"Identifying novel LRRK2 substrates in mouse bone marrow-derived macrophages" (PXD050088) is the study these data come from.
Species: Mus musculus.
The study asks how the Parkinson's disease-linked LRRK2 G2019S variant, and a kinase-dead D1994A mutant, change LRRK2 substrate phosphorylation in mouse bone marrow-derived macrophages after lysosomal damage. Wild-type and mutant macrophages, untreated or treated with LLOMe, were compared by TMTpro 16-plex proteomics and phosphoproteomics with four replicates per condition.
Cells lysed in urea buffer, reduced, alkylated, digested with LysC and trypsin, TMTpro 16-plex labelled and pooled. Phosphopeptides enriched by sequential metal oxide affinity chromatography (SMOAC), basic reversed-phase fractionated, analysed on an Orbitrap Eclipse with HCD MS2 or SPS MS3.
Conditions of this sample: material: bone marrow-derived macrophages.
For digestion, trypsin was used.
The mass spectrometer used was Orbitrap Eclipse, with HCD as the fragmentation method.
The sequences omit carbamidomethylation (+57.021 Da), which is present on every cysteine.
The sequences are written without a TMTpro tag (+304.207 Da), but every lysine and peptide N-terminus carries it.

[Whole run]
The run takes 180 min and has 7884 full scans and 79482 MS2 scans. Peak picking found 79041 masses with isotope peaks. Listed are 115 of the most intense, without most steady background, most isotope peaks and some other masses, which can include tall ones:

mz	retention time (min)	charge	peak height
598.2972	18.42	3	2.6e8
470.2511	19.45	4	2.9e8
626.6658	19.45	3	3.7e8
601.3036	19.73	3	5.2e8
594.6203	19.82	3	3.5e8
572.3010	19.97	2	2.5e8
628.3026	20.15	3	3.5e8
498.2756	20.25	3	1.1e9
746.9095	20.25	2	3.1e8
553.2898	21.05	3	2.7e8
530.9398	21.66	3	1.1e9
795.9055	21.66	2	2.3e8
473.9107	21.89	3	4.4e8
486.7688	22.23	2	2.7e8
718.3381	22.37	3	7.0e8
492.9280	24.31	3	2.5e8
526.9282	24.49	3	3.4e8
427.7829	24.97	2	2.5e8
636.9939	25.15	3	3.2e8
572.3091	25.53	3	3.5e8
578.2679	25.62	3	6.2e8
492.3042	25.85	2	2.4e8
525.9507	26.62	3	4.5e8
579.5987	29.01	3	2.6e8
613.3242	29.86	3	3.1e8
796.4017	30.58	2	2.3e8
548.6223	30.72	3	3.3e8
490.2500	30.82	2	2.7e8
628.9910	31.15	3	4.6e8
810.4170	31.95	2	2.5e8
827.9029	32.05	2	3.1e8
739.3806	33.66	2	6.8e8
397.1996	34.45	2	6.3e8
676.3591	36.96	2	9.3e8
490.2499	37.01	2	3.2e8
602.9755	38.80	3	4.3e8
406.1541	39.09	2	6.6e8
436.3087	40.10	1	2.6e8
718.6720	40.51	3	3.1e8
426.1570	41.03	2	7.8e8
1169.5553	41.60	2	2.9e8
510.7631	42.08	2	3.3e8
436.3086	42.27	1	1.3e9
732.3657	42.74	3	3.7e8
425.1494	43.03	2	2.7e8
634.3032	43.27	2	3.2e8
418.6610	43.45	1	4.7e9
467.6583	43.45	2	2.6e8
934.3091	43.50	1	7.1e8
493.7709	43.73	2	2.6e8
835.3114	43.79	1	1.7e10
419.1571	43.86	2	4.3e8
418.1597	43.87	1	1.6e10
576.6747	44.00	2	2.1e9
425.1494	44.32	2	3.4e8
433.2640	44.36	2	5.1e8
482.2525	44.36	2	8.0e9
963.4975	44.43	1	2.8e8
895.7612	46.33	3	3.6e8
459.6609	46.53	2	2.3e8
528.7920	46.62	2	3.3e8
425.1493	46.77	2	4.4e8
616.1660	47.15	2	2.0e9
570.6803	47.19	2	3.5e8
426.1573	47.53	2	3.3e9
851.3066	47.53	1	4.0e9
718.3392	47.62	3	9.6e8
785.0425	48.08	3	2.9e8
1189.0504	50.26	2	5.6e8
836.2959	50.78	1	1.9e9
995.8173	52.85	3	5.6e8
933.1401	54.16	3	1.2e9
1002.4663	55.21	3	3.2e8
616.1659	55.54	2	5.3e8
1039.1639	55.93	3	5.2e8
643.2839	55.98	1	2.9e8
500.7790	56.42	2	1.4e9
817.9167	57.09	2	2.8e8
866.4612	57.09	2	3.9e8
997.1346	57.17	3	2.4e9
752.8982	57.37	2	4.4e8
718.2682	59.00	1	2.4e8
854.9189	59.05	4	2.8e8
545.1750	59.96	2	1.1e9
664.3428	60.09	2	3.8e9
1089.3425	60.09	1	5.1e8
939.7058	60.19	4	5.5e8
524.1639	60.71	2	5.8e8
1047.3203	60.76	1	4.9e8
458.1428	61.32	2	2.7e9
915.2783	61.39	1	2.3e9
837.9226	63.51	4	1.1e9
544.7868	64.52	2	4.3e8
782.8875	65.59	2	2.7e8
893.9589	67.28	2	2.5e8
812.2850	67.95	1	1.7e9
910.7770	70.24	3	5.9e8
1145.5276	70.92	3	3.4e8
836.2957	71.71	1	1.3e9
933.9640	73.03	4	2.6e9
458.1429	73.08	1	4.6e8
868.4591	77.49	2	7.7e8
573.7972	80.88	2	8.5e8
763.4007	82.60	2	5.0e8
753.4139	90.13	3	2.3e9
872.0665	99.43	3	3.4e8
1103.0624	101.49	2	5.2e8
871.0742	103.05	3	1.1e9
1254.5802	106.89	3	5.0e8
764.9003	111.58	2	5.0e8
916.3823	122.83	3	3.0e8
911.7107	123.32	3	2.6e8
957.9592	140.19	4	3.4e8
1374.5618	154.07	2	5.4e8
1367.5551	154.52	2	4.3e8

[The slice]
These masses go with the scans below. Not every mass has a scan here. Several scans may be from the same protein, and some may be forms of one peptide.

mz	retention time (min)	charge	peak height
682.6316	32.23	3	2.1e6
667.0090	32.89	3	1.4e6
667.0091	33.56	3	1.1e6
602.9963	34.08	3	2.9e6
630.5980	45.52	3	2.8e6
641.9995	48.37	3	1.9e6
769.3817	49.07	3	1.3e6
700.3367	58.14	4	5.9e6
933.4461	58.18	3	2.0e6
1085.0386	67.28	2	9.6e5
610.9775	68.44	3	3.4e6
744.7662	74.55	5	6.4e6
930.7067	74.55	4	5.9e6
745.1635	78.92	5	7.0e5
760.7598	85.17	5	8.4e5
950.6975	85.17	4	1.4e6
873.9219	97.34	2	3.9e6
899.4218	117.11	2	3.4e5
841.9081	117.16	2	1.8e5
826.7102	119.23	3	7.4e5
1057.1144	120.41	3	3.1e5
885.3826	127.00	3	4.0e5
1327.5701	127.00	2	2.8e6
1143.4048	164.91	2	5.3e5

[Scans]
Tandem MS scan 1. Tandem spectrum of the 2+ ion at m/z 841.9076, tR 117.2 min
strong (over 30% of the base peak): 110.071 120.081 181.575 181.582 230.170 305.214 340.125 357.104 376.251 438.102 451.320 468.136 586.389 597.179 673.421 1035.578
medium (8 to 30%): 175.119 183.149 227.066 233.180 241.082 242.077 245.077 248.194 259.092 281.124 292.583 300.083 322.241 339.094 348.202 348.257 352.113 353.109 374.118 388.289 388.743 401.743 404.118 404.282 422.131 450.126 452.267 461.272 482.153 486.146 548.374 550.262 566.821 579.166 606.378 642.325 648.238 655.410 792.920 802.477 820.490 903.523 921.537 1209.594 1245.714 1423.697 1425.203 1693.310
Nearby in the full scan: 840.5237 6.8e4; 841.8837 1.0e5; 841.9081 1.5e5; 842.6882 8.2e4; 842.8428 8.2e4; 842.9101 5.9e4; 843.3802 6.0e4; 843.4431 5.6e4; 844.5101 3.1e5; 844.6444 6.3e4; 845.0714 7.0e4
Labelled peaks: y3 +HS[Phospho]D 438.102, y5 +PL 648.238, b1 +A 376.251, b3 +PL 586.389, b4 +S 673.421, b5 +F 820.490, b6 +T 921.537, b7 +N 1035.578, b9 +PL 1245.714, y3-98 340.125, y5-98 550.262, y11-98 1209.594, b4-18 655.410, b5-18 802.477, b6-18 903.523, a1 348.257, precursor-98^2 792.920, PLH internal 348.202, imm(H) 110.071, imm(F) 120.081, intact tag 305.214
Potential peptides:
- APLSFTNPLHS[Phospho]D (confident)
From: Tyrosine-protein phosphatase non-receptor type 12 (Ptpn12, P35831)

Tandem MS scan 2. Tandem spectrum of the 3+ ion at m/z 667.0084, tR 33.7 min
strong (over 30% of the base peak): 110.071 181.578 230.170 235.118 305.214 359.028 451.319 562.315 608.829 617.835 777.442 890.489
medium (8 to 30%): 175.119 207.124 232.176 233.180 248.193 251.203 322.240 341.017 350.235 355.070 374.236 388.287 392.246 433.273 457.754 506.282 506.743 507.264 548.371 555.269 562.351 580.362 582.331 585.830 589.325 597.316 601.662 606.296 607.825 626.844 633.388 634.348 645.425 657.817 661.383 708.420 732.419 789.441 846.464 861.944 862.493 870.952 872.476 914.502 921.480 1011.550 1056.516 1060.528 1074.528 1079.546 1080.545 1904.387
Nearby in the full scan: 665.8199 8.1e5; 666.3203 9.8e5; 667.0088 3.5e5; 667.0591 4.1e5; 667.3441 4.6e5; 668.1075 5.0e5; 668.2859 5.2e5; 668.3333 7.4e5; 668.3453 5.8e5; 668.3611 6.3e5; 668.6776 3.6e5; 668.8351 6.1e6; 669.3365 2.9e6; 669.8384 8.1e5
Labelled peaks: y1 +K 451.319, y2 +E 580.362, y4 +GA 708.420, y6^2 +HS[Phospho] 506.743, y7^2 +P 555.269, b1 +Q 433.273, b2 +E 562.315, b3 +V 661.383, b4 +A 732.419, b5 +G 789.441, b6 +T 890.489, y2-18 562.351, y5-98 777.442, y6-98 914.502, y6-98^2 457.754, y7-98 1011.550, y7-98^2 506.282, b6-18 872.476, b9-98^2 597.316, a3 633.388, a6 862.493, precursor-98^3 634.348, imm(H) 110.071, intact tag 305.214
Potential peptides:
- QEVAGTPHS[Phospho]GAEK (confident)
From: Tyrosine-protein phosphatase non-receptor type 12 (Ptpn12, P35831)

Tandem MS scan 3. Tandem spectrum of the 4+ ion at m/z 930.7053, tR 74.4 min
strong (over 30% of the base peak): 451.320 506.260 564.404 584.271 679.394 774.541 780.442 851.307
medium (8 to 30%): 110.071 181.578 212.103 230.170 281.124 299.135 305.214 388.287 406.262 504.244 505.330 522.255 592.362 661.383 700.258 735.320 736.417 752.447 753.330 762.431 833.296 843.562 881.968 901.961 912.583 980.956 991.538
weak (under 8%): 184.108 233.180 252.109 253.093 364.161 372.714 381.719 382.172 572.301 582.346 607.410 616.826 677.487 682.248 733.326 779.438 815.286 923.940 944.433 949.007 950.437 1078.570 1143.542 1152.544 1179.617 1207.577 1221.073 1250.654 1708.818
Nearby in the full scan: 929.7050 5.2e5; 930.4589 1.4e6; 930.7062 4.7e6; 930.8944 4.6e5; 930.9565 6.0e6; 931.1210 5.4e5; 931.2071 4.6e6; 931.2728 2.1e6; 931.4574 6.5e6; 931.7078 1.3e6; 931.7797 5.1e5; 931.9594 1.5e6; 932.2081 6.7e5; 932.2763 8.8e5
Labelled peaks: y1 +K 451.320, y2 +L 564.404, y3 +L 677.487, y4 +P 774.541, b1 +T 406.262, b2 +V 505.330, b3 +S 592.362, b4 +S 679.394, b5 +T 780.442, b7 +PN 991.538, b8 +S 1078.570, b9 +T 1179.617, b10 +A 1250.654, b14 1708.818, b16^2 +HD 980.956, b19^2 +LTE 1152.544, b20^2 +H 1221.073, y5-98 843.562, b4-18 661.383, b5-18 762.431, b19-18^2 1143.542, a5 752.447, PN-28 internal 184.108, PN internal 212.103, HN internal 252.109, HD internal 253.093, PNS-18 internal 281.124, PNS internal 299.135, imm(H) 110.071, intact tag 305.214
Potential peptides:
- TVSSTPNSTAEEEAHDLTEHHNSS[Phospho]PLLK (probable)
From: Tyrosine-protein phosphatase non-receptor type 12 (Ptpn12, P35831)

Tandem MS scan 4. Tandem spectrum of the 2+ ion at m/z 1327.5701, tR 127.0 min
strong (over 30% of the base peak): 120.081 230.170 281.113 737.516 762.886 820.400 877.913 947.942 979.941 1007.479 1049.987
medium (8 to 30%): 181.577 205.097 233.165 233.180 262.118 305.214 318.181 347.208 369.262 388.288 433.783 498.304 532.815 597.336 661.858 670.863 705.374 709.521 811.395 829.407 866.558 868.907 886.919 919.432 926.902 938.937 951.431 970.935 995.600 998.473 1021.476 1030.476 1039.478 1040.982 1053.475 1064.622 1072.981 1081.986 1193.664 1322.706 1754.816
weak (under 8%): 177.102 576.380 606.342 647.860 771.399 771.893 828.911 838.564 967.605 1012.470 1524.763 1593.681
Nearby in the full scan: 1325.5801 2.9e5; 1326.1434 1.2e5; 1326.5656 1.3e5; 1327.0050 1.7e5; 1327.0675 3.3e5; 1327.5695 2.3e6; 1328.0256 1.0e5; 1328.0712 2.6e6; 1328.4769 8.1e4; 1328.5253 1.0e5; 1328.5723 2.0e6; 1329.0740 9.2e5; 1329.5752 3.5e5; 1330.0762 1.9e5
Labelled peaks: y2 +FD 281.113, b1 +K 737.516, b2 +E 866.558, b3 +E 995.600, b10^2 926.902, b4-98 1064.622, b5-98 1193.664, b6-98 1322.706, b8-98 1524.763, b8-98^2 762.886, b9-98^2 820.400, b10-98 1754.816, b10-98^2 877.913, b11-98^2 951.431, b12-98^2 979.941, b13-98^2 1053.475, b14-98^2 1081.986, a1 709.521, a2 838.564, a3 967.605, GF-28 internal 177.102, GF internal 205.097, GFG internal 262.118, FGL internal 318.181, imm(F) 120.081, intact tag 305.214
Potential peptides:
- KEES[Phospho]EESDDDM[Oxidation]GFGLFD (confident)
From: Large ribosomal subunit protein P2 (Rplp2, P99027)

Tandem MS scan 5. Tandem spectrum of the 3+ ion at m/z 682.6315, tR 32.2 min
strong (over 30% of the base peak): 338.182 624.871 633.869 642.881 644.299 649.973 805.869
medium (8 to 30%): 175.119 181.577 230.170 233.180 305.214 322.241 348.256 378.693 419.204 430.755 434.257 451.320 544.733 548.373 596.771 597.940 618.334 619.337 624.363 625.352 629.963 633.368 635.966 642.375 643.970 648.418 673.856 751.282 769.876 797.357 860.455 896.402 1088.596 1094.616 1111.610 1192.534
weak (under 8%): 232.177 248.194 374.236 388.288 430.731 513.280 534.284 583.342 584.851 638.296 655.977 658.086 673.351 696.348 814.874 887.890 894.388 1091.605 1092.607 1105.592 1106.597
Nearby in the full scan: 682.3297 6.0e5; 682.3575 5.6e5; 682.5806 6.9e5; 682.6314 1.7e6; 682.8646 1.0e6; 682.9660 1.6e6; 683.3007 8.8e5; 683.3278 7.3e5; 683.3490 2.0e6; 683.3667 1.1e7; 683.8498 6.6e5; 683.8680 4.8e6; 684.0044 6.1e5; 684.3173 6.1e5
Labelled peaks: y1 +R 175.119, y2 +Y 338.182, y5^2 +FRD 378.693, y8^2 +CGD 544.733, b5-98 860.455, b5-98^2 430.731, b8-98 1192.534, b8-98^2 596.771, b11-98^2 805.869, a3 648.418, precursor-98^3 649.973, DFR internal 419.204, intact tag 305.214
Potential peptides:
- RSQS[Phospho]DCGDFRDYR (possible)
- RS[Phospho]QSDCGDFRDYR (possible)
These differ only in where the modification sits.
From: CapZ-interacting protein (Rcsd1, Q3UZA1)

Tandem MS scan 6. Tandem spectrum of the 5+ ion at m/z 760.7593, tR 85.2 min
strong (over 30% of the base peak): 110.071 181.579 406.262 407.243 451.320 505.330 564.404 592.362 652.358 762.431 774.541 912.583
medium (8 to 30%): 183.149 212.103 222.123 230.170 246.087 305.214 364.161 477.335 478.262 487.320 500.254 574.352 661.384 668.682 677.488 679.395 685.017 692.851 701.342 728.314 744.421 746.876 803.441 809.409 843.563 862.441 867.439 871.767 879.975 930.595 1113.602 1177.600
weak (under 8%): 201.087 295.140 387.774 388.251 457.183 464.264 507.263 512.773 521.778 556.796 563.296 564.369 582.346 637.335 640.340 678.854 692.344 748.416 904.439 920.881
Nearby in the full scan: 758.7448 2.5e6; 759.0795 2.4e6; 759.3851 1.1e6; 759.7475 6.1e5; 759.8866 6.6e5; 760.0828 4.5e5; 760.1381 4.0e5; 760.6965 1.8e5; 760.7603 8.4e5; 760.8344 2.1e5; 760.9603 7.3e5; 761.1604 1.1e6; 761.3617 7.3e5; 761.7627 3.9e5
Compared with scan 3, the neutral mass is about 79.97 Da heavier. Shared peaks include scan 3's b1, b2, b3, b4, y1, y2, y3 and y4.
Labelled peaks: y1 +K 451.320, y2 +L 564.404, y3 +L 677.488, y4 +P 774.541, y4^2 387.774, y8^2 640.340, b1 +T 406.262, b2 +V 505.330, b3 +S 592.362, b4 +S 679.395, y5-98 843.563, y6-98 930.595, y7-17^2 563.296, b2-18 487.320, b3-18 574.352, b4-18 661.384, b5-98 762.431, a2 477.335, a3 564.369, AE internal 201.087, PN internal 212.103, imm(H) 110.071, intact tag 305.214
Potential peptides:
- TVSST[Phospho]PNSTAEEEAHDLTEHHNSS[Phospho]PLLK (likely)
- TVSST[Phospho]PNSTAEEEAHDLTEHHNS[Phospho]SPLLK (unlikely)
These differ only in where the modification sits.
From: Tyrosine-protein phosphatase non-receptor type 12 (Ptpn12, P35831), if the peptide is right

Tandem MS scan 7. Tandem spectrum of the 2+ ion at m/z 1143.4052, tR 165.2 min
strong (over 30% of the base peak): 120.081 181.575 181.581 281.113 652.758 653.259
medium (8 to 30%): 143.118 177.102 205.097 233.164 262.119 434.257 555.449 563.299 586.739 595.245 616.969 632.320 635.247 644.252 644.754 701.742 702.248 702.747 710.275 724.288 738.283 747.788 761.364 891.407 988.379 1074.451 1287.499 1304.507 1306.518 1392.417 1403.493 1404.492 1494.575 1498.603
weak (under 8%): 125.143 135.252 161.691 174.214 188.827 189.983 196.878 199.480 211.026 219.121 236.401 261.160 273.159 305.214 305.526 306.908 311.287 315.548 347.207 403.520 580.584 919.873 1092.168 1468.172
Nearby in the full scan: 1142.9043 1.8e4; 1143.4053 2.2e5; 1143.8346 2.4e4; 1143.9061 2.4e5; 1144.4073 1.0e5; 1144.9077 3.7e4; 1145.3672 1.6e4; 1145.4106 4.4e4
Labelled peaks: y2 +FD 281.113, b1 +E 434.257, b2 +E 563.299, b5 +S[Phospho]EE 988.379, b3-98 632.320, b4-98 761.364, GFG internal 262.119, imm(F) 120.081, intact tag 305.214
Potential peptides:
- EES[Phospho]EES[Phospho]DDDMGFGLFD (probable)
From: Large ribosomal subunit protein P2 (Rplp2, P99027)

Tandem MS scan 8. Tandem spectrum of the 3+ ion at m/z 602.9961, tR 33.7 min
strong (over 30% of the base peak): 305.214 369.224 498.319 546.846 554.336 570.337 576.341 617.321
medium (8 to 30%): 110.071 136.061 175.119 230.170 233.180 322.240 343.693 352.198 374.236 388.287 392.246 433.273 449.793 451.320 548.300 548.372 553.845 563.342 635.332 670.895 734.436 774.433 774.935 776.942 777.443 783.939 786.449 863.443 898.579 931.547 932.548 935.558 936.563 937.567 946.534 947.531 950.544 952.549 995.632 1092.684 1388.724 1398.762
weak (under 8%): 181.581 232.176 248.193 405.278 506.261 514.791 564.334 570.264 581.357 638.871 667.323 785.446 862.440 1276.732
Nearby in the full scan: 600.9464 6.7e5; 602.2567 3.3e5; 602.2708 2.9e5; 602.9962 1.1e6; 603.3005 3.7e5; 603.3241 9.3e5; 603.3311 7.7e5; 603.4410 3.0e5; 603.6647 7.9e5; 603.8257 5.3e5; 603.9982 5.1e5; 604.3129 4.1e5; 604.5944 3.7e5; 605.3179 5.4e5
Labelled peaks: y1 +R 175.119, y3 +PP 369.224, y5 +PK 898.579, y5^2 449.793, y6 +P 995.632, y6^2 498.319, y7 +P 1092.684, y7^2 546.846, b1 +Q 433.273, b2 +D 548.300, y3-17 352.198, y8-98^2 581.357, y9-98 1276.732, y9-98^2 638.871, b3-98 617.321, b7-98^2 670.895, a1 405.278, precursor-98^3 570.337, intact tag 305.214
Potential peptides:
- QDS[Phospho]PPPKPPR (confident)
From: Tyrosine-protein phosphatase non-receptor type 12 (Ptpn12, P35831)

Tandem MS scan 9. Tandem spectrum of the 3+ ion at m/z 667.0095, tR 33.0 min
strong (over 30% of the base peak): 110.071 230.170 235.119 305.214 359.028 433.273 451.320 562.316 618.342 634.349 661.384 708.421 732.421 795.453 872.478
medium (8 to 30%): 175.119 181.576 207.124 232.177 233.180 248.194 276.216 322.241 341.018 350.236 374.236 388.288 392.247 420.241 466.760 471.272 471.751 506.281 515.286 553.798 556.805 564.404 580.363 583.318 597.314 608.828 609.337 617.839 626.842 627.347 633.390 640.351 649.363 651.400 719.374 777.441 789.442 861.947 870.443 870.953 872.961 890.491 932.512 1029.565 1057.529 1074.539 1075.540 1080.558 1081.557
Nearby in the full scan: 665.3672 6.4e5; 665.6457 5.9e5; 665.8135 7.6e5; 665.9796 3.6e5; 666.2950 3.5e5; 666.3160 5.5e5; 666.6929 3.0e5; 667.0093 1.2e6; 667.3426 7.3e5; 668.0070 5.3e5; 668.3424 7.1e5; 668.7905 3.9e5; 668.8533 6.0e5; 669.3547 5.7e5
Same precursor as scan 2. A modification may sit on another residue here, which would move the fragments between the two sites. Recurring here: that scan's b1, b2, b3, b4, b5, y1, y2 and y4.
Labelled peaks: y1 +K 451.320, y2 +E 580.363, y3 +A 651.400, y4 +G 708.421, y5 +S 795.453, y6 +H 932.512, y6^2 466.760, y7 +P 1029.565, y7^2 515.286, b1 +Q 433.273, b2 +E 562.316, b3 +V 661.384, b4 +A 732.421, b5 +G 789.442, y5-18 777.441, y7-18^2 506.281, y8-98^2 556.805, b6-98 872.478, b8-98^2 553.798, b9-98^2 597.314, a3 633.390, precursor-98^3 634.349, PH-28 internal 207.124, PH internal 235.119, imm(H) 110.071, intact tag 305.214
Potential peptides:
- QEVAGT[Phospho]PHSGAEK (confident)
From: Tyrosine-protein phosphatase non-receptor type 12 (Ptpn12, P35831)

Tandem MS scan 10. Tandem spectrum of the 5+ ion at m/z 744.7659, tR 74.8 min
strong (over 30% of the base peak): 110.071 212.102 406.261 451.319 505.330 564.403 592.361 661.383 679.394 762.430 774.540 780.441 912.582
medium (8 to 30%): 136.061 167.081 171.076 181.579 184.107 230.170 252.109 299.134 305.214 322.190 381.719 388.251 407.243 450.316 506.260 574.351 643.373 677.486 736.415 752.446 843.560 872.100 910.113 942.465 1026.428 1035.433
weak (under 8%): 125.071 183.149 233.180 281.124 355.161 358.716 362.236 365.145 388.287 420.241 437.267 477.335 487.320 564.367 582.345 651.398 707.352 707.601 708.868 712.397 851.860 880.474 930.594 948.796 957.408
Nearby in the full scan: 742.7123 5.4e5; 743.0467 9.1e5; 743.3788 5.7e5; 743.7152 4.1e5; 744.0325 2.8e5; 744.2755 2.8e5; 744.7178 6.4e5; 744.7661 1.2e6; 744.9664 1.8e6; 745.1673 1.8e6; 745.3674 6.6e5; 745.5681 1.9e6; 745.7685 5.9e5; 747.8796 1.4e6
Same neutral mass as scan 3, in a different charge state and at about the same time. Shared peaks include that scan's b2, b3, b4, b5, y1, y2, y3 and y4.
Labelled peaks: y1 +K 451.319, y2 +L 564.403, y3 +L 677.486, y4 +P 774.540, y9^2 708.868, b1 +T 406.261, b2 +V 505.330, b3 +S 592.361, b4 +S 679.394, b5 +T 780.441, y5-98 843.560, y6-98 930.594, b2-18 487.320, b3-18 574.351, b4-18 661.383, b5-18 762.430, a2 477.335, a3 564.367, a4 651.398, a5 752.446, PN-28 internal 184.107, PN internal 212.102, HN internal 252.109, PNS-18 internal 281.124, PNS internal 299.134, imm(H) 110.071, intact tag 305.214
Potential peptides:
- TVSSTPNSTAEEEAHDLTEHHNSS[Phospho]PLLK (likely)
- TVSSTPNSTAEEEAHDLTEHHNS[Phospho]SPLLK (unlikely)
These differ only in where the modification sits.
From: Tyrosine-protein phosphatase non-receptor type 12 (Ptpn12, P35831)

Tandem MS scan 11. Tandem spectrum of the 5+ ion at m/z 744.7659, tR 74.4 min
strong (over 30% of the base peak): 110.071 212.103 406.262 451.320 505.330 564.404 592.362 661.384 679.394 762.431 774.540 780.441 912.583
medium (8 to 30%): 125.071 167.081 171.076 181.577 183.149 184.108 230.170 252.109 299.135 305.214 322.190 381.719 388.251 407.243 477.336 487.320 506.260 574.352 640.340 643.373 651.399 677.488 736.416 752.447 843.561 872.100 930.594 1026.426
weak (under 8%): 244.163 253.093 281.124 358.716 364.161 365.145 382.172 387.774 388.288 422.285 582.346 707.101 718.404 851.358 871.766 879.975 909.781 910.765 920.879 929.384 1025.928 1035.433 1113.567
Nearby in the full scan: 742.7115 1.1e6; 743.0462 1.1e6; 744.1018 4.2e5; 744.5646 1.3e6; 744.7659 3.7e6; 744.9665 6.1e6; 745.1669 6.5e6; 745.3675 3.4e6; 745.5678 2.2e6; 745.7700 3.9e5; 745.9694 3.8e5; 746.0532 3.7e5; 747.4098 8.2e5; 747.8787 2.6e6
The same neutral mass as scan 3, in a different charge state and at about the same time. The peaks in common include that scan's b2, b3, b4, b5, y1, y2, y3 and y4.
Labelled peaks: y1 +K 451.320, y2 +L 564.404, y3 +L 677.488, y4 +P 774.540, y4^2 387.774, y8^2 640.340, b1 +T 406.262, b2 +V 505.330, b3 +S 592.362, b4 +S 679.394, b5 +T 780.441, y5-98 843.561, y5-98^2 422.285, y6-98 930.594, b2-18 487.320, b3-18 574.352, b4-18 661.384, b5-18 762.431, a2 477.336, a4 651.399, a5 752.447, PN-28 internal 184.108, PN internal 212.103, HN internal 252.109, HD internal 253.093, PNS-18 internal 281.124, PNS internal 299.135, imm(H) 110.071, intact tag 305.214
Potential peptides:
- TVSSTPNSTAEEEAHDLTEHHNSS[Phospho]PLLK (probable)
From: Tyrosine-protein phosphatase non-receptor type 12 (Ptpn12, P35831)

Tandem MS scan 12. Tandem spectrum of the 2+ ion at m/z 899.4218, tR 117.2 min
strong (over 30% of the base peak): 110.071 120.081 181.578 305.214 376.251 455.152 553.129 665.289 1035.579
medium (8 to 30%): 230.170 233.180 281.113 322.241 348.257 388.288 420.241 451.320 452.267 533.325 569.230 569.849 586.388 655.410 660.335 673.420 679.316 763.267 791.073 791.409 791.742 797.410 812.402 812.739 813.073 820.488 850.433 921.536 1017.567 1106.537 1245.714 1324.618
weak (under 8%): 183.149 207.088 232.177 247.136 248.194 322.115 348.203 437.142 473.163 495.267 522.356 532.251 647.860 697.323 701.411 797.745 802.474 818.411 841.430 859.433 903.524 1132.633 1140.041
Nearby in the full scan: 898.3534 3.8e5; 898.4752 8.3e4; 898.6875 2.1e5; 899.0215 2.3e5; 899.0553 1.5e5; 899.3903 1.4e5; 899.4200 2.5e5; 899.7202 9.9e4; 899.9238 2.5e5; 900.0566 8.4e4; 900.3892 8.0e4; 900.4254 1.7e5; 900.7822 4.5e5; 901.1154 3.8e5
Against scan 1, the neutral mass is about 115.03 Da heavier. Recurring here: scan 1's b1, b3, b4, b5, b6, b7 and b9. Moved by the same mass: scan 1's y3 to 553.129 (y4 here), y5 to 763.267 (y6 here).
Labelled peaks: y4 553.129, y6 +PL 763.267, b1 +A 376.251, b3 +PL 586.388, b4 +S 673.420, b5 +F 820.488, b6 +T 921.536, b7 +N 1035.579, b8 +P 1132.633, b9 +L 1245.714, y4-98 455.152, y6-98 665.289, y12-98 1324.618, b4-18 655.410, b5-18 802.474, b6-18 903.524, b7-18 1017.567, a1 348.257, precursor-98^2 850.433, PLH internal 348.203, PLSFTN internal 660.335, imm(H) 110.071, imm(F) 120.081, intact tag 305.214
Potential peptides:
- APLSFTNPLHS[Phospho]DD (confident)
From: Tyrosine-protein phosphatase non-receptor type 12 (Ptpn12, P35831)

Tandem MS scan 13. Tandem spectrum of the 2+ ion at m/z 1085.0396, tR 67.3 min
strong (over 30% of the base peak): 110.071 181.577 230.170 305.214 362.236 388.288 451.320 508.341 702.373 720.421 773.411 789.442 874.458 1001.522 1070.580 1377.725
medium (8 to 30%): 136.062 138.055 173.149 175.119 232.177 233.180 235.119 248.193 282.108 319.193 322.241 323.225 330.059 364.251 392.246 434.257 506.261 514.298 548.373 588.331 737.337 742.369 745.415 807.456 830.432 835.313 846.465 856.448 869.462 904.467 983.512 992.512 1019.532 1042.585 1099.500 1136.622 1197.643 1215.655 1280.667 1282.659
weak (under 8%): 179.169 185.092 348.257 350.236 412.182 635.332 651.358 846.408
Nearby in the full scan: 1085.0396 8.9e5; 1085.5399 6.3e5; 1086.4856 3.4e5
Labelled peaks: y1 +K 451.320, y2 +G 508.341, y4 +PD 720.421, y7 +PDS[Phospho] 1099.500, b1 +G 362.236, b3 +PE 588.331, b4 +N 702.373, b5 +A 773.411, b6 +T 874.458, b8 +PV 1070.580, b10 +PD 1282.659, y5-98 789.442, y6-98 904.467, y7-98 1001.522, y9-98 1197.643, b6-18 856.448, a5 745.415, a6 846.465, a8 1042.585, PENA internal 412.182, intact tag 305.214
Potential peptides:
- GPENATPVPDS[Phospho]PDGK (confident)
From: Tyrosine-protein phosphatase non-receptor type 12 (Ptpn12, P35831)

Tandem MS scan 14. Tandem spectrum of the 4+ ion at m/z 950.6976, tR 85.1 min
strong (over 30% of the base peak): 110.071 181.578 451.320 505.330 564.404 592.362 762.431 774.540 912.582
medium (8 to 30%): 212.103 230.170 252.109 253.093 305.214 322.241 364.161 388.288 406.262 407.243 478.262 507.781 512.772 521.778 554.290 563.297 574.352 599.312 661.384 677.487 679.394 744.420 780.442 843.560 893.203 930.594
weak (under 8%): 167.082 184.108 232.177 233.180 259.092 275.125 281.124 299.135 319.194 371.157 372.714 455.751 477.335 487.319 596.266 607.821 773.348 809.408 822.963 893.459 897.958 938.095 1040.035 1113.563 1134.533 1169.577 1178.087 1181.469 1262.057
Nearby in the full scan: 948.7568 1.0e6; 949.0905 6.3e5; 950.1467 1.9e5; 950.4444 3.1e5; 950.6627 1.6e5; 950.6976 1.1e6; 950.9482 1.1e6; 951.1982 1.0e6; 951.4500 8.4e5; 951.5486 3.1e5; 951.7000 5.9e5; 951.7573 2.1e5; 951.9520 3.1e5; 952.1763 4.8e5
Labelled peaks: y1 +K 451.320, y2 +L 564.404, y3 +L 677.487, y4 +P 774.540, b1 +T 406.262, b2 +V 505.330, b3 +S 592.362, b4 +S 679.394, b5 +T 780.442, y5-98 843.560, y6-98 930.594, y7-17^2 563.297, b2-18 487.319, b3-18 574.352, b4-18 661.384, b5-18 762.431, a2 477.335, PN-28 internal 184.108, PN internal 212.103, HN internal 252.109, HD internal 253.093, EE internal 259.092, HH internal 275.125, imm(H) 110.071, intact tag 305.214
Potential peptides:
- TVSSTPNS[Phospho]TAEEEAHDLTEHHNSS[Phospho]PLLK (possible)
- TVSSTPNST[Phospho]AEEEAHDLTEHHNSS[Phospho]PLLK (unlikely)
- TVSSTPNSTAEEEAHDLT[Phospho]EHHNSS[Phospho]PLLK (unlikely)
These differ only in where the modification sits.
From: Tyrosine-protein phosphatase non-receptor type 12 (Ptpn12, P35831), if the peptide is right

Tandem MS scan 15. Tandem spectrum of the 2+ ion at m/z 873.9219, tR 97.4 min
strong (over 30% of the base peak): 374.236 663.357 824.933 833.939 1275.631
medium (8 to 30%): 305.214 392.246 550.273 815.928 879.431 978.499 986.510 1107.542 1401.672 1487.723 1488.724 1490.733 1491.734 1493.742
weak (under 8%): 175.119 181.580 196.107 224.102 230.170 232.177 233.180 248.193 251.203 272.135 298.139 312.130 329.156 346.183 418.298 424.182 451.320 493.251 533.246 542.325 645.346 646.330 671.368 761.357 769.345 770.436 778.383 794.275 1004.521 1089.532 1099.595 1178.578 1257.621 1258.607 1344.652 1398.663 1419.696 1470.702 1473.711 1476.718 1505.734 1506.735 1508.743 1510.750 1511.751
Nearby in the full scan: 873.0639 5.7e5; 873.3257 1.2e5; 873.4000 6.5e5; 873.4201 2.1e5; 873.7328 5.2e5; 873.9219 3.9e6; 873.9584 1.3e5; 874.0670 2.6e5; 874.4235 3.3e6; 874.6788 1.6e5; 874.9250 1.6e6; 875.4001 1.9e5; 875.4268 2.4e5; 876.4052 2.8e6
Labelled peaks: y1 +R 175.119, y3 +GN 346.183, y4 +F 493.251, y5 +G 550.273, y6 +I 663.357, y7 +D 778.383, y8 +T 879.431, y9 +V 978.499, y10 +E 1107.542, y11 +A 1178.578, y12 +P 1275.631, b4 769.345, b10 1401.672, y2-17 272.135, y3-17 329.156, y5-17 533.246, y6-17 646.330, y7-17 761.357, y10-18 1089.532, y12-18 1257.621, y12-17 1258.607, b3-98 542.325, b4-98 671.368, b5-98 770.436, b7-98 986.510, b8-98 1099.595, precursor-98^2 824.933, PAE internal 298.139, intact tag 305.214
Potential peptides:
- S[Phospho]PAEVTDIGFGNR (confident)
From: Tyrosine-protein phosphatase non-receptor type 12 (Ptpn12, P35831)

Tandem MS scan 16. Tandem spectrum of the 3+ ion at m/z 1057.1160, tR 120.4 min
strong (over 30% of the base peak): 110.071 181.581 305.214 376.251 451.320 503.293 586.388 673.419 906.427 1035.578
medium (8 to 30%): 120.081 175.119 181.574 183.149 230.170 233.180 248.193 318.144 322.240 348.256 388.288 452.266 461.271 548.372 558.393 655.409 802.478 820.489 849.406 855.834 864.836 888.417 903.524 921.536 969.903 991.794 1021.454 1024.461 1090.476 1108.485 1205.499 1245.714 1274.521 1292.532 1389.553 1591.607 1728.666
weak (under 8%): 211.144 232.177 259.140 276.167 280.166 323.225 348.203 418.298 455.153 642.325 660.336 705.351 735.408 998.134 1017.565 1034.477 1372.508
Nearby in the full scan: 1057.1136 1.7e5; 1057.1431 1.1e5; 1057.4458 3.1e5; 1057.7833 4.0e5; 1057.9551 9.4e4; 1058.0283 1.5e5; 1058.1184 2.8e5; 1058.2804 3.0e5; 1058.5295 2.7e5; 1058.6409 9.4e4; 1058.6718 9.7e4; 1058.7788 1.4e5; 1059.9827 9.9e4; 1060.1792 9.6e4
Labelled peaks: y1 +R 175.119, y2 +T 276.167, y5 +GAV 503.293, y7 +SD 705.351, y9 +GS 849.406, y10 +G 906.427, y11 +D 1021.454, b1 +A 376.251, b3 +PL 586.388, b4 +S 673.419, b5 +F 820.489, b6 +T 921.536, b7 +N 1035.578, b9 +PL 1245.714, b11^2 +HS 735.408, y2-17 259.140, y10-18 888.417, y12-98 1090.476, y13-98 1205.499, y14-98 1372.508, b4-18 655.409, b5-18 802.478, b6-18 903.524, b7-18 1017.565, b24-17^2 1389.553, a1 348.256, a3 558.393, precursor-98^3 1024.461, PL-28 internal 183.149, PL internal 211.144, PLH internal 348.203, HSDD internal 455.153, PLSFTN internal 660.336, imm(H) 110.071, imm(F) 120.081, intact tag 305.214
Potential peptides:
- APLSFTNPLHSDDS[Phospho]DS[Phospho]DGGSSDGAVTR (possible)
- APLSFTNPLHS[Phospho]DDSDS[Phospho]DGGSSDGAVTR (unlikely)
- APLSFTNPLHS[Phospho]DDS[Phospho]DSDGGSSDGAVTR (unlikely)
These differ only in where the modification sits.
From: Tyrosine-protein phosphatase non-receptor type 12 (Ptpn12, P35831)

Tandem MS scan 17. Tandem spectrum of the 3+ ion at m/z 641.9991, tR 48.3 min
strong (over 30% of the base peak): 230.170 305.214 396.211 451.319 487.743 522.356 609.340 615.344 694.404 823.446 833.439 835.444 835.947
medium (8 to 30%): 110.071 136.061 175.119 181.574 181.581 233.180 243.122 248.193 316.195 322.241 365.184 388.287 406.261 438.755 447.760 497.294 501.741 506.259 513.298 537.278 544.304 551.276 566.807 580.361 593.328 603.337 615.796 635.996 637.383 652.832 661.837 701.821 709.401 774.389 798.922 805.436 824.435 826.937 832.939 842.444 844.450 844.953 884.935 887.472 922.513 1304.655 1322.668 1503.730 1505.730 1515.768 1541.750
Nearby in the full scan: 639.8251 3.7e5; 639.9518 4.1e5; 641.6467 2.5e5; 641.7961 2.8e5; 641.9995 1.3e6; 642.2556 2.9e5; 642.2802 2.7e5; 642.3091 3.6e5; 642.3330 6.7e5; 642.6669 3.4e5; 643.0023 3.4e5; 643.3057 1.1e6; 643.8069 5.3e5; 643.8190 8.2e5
Labelled peaks: y1 +K 451.319, y2 +A 522.356, y3 +D 637.383, y4 +G 694.404, y5 +E 823.446, y6 +V 922.513, b1 +T 406.261, b3^2 +RS[Phospho] 365.184, b5^2 +CL 501.741, b6^2 +V 551.276, b7^2 +E 615.796, b9^2 +GD 701.821, y5-18 805.436, b3-98^2 316.195, b4-98^2 396.211, b7-98^2 566.807, b9-98 1304.655, b9-98^2 652.832, precursor-98^3 609.340, precursor-18^3 635.996, intact tag 305.214
Potential peptides:
- TRS[Phospho]CLVEGDAK (confident)
From: Tyrosine-protein phosphatase non-receptor type 12 (Ptpn12, P35831)

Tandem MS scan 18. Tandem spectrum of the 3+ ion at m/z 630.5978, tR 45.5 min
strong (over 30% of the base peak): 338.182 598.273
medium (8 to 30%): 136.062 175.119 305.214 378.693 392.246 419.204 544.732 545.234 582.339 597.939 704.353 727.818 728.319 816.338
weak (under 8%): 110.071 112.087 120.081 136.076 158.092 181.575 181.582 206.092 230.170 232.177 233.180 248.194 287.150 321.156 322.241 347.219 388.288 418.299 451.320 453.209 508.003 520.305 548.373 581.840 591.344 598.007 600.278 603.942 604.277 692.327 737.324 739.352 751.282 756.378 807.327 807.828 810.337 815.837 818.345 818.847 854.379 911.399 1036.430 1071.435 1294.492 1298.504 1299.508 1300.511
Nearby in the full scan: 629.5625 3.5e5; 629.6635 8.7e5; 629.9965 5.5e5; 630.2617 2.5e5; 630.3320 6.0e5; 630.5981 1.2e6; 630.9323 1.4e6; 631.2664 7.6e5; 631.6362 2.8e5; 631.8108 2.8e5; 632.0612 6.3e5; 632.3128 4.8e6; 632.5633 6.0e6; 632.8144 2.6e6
Labelled peaks: y1 +R 175.119, y2 +Y 338.182, y3 +D 453.209, y5 +FR 756.378, y5^2 378.693, y8^2 +CGD 544.732, b1 +S 392.246, b2 +Q 520.305, y1-17 158.092, y2-17 321.156, y5-17 739.352, y6-17 854.379, y7-17 911.399, y8-17 1071.435, b4-98 704.353, b7-98 1036.430, b10-98^2 727.818, precursor-98^3 597.939, DFR internal 419.204, imm(R-17) 112.087, imm(F) 120.081, imm(Y) 136.076, intact tag 305.214, y8^2 isotope 545.234, b10-98^2 isotope 728.319
Potential peptides:
- SQS[Phospho]DCGDFRDYR (confident)
From: CapZ-interacting protein (Rcsd1, Q3UZA1)

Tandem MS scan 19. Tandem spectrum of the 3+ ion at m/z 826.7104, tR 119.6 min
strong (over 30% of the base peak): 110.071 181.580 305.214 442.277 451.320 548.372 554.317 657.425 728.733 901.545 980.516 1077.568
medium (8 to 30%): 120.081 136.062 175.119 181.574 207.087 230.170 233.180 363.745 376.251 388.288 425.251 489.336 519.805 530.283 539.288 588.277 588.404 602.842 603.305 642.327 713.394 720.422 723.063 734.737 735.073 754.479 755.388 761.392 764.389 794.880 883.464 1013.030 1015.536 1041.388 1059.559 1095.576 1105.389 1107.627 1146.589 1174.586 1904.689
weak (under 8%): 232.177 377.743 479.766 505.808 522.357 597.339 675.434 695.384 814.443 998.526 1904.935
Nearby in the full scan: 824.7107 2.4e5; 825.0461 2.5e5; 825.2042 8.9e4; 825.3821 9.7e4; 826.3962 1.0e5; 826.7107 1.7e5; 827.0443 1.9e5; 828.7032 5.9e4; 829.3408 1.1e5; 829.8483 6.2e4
Labelled peaks: y1 +R 175.119, y4 +PGI 442.277, y7 +PSS 713.394, y8 +T 814.443, y11^2 +PPS[Phospho] 588.277, b1 +A 376.251, b2 +I 489.336, b3 +V 588.404, y4-17 425.251, y7-18 695.384, y9-98 883.464, y10-98 980.516, y11-98 1077.568, y11-98^2 539.288, b4-98 657.425, b5-98 754.479, b6-98 901.545, b7-98^2 519.805, b8-98^2 603.305, imm(H) 110.071, imm(F) 120.081, intact tag 305.214
Potential peptides:
- AIVS[Phospho]PFHS[Phospho]PPS[Phospho]TPSSPGIR (likely)
- AIVS[Phospho]PFHS[Phospho]PPST[Phospho]PSSPGIR (unlikely)
These differ only in where the modification sits.
From: CapZ-interacting protein (Rcsd1, Q3UZA1), if the peptide is right

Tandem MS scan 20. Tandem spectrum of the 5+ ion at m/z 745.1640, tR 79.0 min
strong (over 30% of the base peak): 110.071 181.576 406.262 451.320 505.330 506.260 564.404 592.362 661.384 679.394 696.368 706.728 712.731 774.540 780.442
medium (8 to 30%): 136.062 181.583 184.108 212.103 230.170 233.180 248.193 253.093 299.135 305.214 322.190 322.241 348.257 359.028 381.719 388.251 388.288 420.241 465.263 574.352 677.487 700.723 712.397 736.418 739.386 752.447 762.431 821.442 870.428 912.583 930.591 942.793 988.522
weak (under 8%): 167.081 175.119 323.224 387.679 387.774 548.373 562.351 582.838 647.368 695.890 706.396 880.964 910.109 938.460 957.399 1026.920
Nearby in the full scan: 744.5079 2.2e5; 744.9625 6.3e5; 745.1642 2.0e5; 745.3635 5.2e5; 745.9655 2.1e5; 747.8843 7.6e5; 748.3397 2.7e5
Labelled peaks: y1 +K 451.320, y2 +L 564.404, y3 +L 677.487, y4 +P 774.540, y4^2 387.774, b1 +T 406.262, b2 +V 505.330, b3 +S 592.362, b4 +S 679.394, b5 +T 780.442, y6-98 930.591, b3-18 574.352, b4-18 661.384, b5-18 762.431, a5 752.447, PN-28 internal 184.108, PN internal 212.103, HD internal 253.093, PNS internal 299.135, imm(H) 110.071, intact tag 305.214
Potential peptides:
- TVSSTPNSTAEEEAHDLTEHHNSS[Phospho]PLLK isolated at M+2 (possible)
- TVSSTPNSTAEEEAHDLT[Phospho]EHHN[Deamidated]SSPLLK isolated at M+1 (unlikely)
- TVSSTPNSTAEEEAHDLTEHHNS[Phospho]SPLLK isolated at M+2 (unlikely)
- TVSSTPNS[Phospho]TAEEEAHDLTEHHNSSPLLK isolated at M+2 (unlikely)
From: Tyrosine-protein phosphatase non-receptor type 12 (Ptpn12, P35831), if the peptide is right

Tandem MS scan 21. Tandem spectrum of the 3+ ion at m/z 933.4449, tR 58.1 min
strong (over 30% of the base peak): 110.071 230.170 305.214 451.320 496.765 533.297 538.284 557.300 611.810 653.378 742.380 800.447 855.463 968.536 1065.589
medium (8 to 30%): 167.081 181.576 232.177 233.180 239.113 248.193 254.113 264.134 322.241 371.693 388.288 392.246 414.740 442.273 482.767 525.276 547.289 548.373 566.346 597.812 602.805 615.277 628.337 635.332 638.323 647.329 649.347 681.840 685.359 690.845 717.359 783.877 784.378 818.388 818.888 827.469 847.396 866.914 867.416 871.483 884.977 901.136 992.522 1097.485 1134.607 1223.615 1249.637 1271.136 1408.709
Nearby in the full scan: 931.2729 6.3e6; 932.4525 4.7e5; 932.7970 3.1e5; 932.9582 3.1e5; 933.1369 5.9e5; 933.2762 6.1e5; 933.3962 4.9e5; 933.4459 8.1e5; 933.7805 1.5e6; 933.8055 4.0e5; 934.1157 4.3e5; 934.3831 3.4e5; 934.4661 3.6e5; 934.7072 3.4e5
Labelled peaks: y1 +K 451.320, y2 +D 566.346, y3 +S 653.378, y4 +F 800.447, y5 +A 871.483, y6 +P 968.536, y7 +P 1065.589, y7^2 533.297, b1 +H 442.273, b2 +D 557.300, b3 +A 628.337, b4 +G 685.359, b5 +G 742.380, b5^2 371.693, b6 +I 855.463, b7 +H 992.522, b7^2 496.765, b8^2 +T 547.289, b9^2 +E 611.810, b10^2 +A 647.329, b11^2 +S 690.845, b13^2 +AD 783.877, y8-98 1134.607, y9-98 1249.637, b8-18^2 538.284, b9-18^2 602.805, b10-18^2 638.323, b11-18^2 681.840, b12-18^2 717.359, b14-98^2 818.388, b15-98^2 866.914, a6 827.469, HT internal 239.113, PPAFSD internal 615.277, imm(H) 110.071, intact tag 305.214, b13^2 isotope 784.378, b14-98^2 isotope 818.888, b15-98^2 isotope 867.416
Potential peptides:
- HDAGGIHTEASADS[Phospho]PPAFSDK (confident)
From: Tyrosine-protein phosphatase non-receptor type 12 (Ptpn12, P35831)

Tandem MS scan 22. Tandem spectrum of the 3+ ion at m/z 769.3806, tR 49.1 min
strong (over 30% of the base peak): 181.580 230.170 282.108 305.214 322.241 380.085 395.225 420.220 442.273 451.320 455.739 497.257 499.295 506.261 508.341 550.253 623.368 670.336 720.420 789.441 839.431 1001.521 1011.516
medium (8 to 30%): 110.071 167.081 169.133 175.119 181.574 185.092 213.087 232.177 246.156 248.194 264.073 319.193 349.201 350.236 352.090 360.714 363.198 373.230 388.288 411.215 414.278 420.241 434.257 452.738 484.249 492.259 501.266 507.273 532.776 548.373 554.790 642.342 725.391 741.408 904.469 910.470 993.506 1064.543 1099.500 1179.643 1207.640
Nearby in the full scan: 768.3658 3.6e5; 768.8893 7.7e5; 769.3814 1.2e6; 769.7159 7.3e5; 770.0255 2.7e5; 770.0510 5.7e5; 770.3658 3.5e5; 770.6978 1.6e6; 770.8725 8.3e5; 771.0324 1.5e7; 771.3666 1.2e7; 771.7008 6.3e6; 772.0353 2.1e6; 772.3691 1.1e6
Compared with scan 13, this peptide measures about 137.06 Da heavier. The peaks in common include that scan's y1, y2, y4 and y7. Moved by the same mass: that scan's b1 to 499.295 (b2 here), b3 to 725.391 (b4 here), b4 to 839.431 (b5 here), b5 to 910.470 (b6 here), b6 to 1011.516 (b7 here).
Labelled peaks: y1 +K 451.320, y2 +G 508.341, y3 +D 623.368, y4 +P 720.420, y4^2 360.714, y7 +PDS[Phospho] 1099.500, y7^2 550.253, b1 +H 442.273, b2 +G 499.295, b4 +PE 725.391, b4^2 363.198, b5 +N 839.431, b5^2 420.220, b6 +A 910.470, b6^2 455.739, b7 +T 1011.516, b7^2 506.261, b8^2 +P 554.790, b9 +V 1207.640, y5-98 789.441, y5-98^2 395.225, y6-98 904.469, y6-98^2 452.738, y7-98 1001.521, y7-98^2 501.266, b5-18^2 411.215, b7-18 993.506, b7-18^2 497.257, a1 414.278, a9 1179.643, PD-28 internal 185.092, PD internal 213.087, PDS[Phospho] internal 380.085, imm(H) 110.071, intact tag 305.214
Potential peptides:
- HGPENATPVPDS[Phospho]PDGK (confident)
From: Tyrosine-protein phosphatase non-receptor type 12 (Ptpn12, P35831)

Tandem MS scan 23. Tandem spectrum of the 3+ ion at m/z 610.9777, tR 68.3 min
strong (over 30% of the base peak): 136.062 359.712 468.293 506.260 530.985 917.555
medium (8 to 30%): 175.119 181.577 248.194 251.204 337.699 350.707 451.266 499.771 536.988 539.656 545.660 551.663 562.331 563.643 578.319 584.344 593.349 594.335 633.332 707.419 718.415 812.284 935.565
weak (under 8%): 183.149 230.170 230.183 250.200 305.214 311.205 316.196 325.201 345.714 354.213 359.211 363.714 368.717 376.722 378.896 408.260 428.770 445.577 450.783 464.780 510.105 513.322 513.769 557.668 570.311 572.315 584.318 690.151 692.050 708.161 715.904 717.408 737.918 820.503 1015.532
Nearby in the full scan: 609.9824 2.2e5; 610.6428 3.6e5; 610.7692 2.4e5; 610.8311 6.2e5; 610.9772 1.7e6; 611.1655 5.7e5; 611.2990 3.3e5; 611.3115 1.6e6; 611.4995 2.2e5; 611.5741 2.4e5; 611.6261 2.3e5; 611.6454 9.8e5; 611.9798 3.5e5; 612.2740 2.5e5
Labelled peaks: y1 +R 175.119, y4 +PPV 468.293, y9 1015.532, b3^2 +RST 325.201, b6^2 +S[Phospho]PI 513.769, b7^2 +I 570.311, y3-17 354.213, y4-17 451.266, y6-98 594.335, y7-98 707.419, y8-98 820.503, y9-98 917.555, b3-18^2 316.196, b4-98 718.415, b4-98^2 359.712, b6-98^2 464.780, b9-98^2 633.332, precursor-98^3 578.319, intact tag 305.214
Potential peptides:
- RSTS[Phospho]PIIGS[Phospho]PPVR (probable)
From: Protein PAT1 homolog 1 (Patl1, Q3TC46)

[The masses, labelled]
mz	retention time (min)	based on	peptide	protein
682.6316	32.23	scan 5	RSQS[Phospho]DCGDFRDYR (site uncertain)	Rcsd1
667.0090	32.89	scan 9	QEVAGT[Phospho]PHSGAEK	Ptpn12
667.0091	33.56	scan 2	QEVAGTPHS[Phospho]GAEK	Ptpn12
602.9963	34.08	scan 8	QDS[Phospho]PPPKPPR	Ptpn12
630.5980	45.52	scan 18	SQS[Phospho]DCGDFRDYR	Rcsd1
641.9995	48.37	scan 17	TRS[Phospho]CLVEGDAK	Ptpn12
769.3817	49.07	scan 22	HGPENATPVPDS[Phospho]PDGK	Ptpn12
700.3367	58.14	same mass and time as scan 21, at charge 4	HDAGGIHTEASADS[Phospho]PPAFSDK	Ptpn12
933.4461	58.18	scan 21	HDAGGIHTEASADS[Phospho]PPAFSDK	Ptpn12
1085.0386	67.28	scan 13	GPENATPVPDS[Phospho]PDGK	Ptpn12
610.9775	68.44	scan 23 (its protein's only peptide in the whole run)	RSTS[Phospho]PIIGS[Phospho]PPVR	Patl1 (rests on one peptide)
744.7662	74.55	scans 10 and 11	TVSSTPNSTAEEEAHDLTEHHNSS[Phospho]PLLK	Ptpn12
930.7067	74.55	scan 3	TVSSTPNSTAEEEAHDLTEHHNSS[Phospho]PLLK	Ptpn12
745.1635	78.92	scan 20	TVSSTPNSTAEEEAHDLTEHHNSS[Phospho]PLLK isolated at M+2 (only a guess)	Ptpn12, if the peptide is right
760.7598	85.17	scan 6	TVSST[Phospho]PNSTAEEEAHDLTEHHNSS[Phospho]PLLK (uncertain)	Ptpn12, if the peptide is right
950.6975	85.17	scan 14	TVSSTPNS[Phospho]TAEEEAHDLTEHHNSS[Phospho]PLLK (only a guess)	Ptpn12, if the peptide is right
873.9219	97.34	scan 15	S[Phospho]PAEVTDIGFGNR	Ptpn12
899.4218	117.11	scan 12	APLSFTNPLHS[Phospho]DD	Ptpn12
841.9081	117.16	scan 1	APLSFTNPLHS[Phospho]D	Ptpn12
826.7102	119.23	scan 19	AIVS[Phospho]PFHS[Phospho]PPS[Phospho]TPSSPGIR (uncertain)	Rcsd1, if the peptide is right
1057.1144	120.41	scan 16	APLSFTNPLHSDDS[Phospho]DS[Phospho]DGGSSDGAVTR (site uncertain)	Ptpn12
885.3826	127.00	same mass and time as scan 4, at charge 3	KEES[Phospho]EESDDDM[Oxidation]GFGLFD	Rplp2
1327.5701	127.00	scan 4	KEES[Phospho]EESDDDM[Oxidation]GFGLFD	Rplp2
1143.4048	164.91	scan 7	EES[Phospho]EES[Phospho]DDDMGFGLFD	Rplp2

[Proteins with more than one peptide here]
- Scans 1, 2, 3, 8, 9, 10, 11, 12, 13, 15, 16, 17, 21 and 22: 11 peptides of Tyrosine-protein phosphatase non-receptor type 12 (Ptpn12, P35831). These scans cover residues 329-349, 539-554, 565-619, 653-665, 721-741 and 748-760 of its 775 residues. Scans 6, 14 and 20 may belong here too.
- Scans 4 and 7: 2 peptides of Large ribosomal subunit protein P2 (Rplp2, P99027). These scans cover residues 99-115 of its 115 residues.
- Scans 5 and 18: 2 peptides of CapZ-interacting protein (Rcsd1, Q3UZA1). These scans cover residues 176-188 of its 412 residues. Scan 19 may belong here too.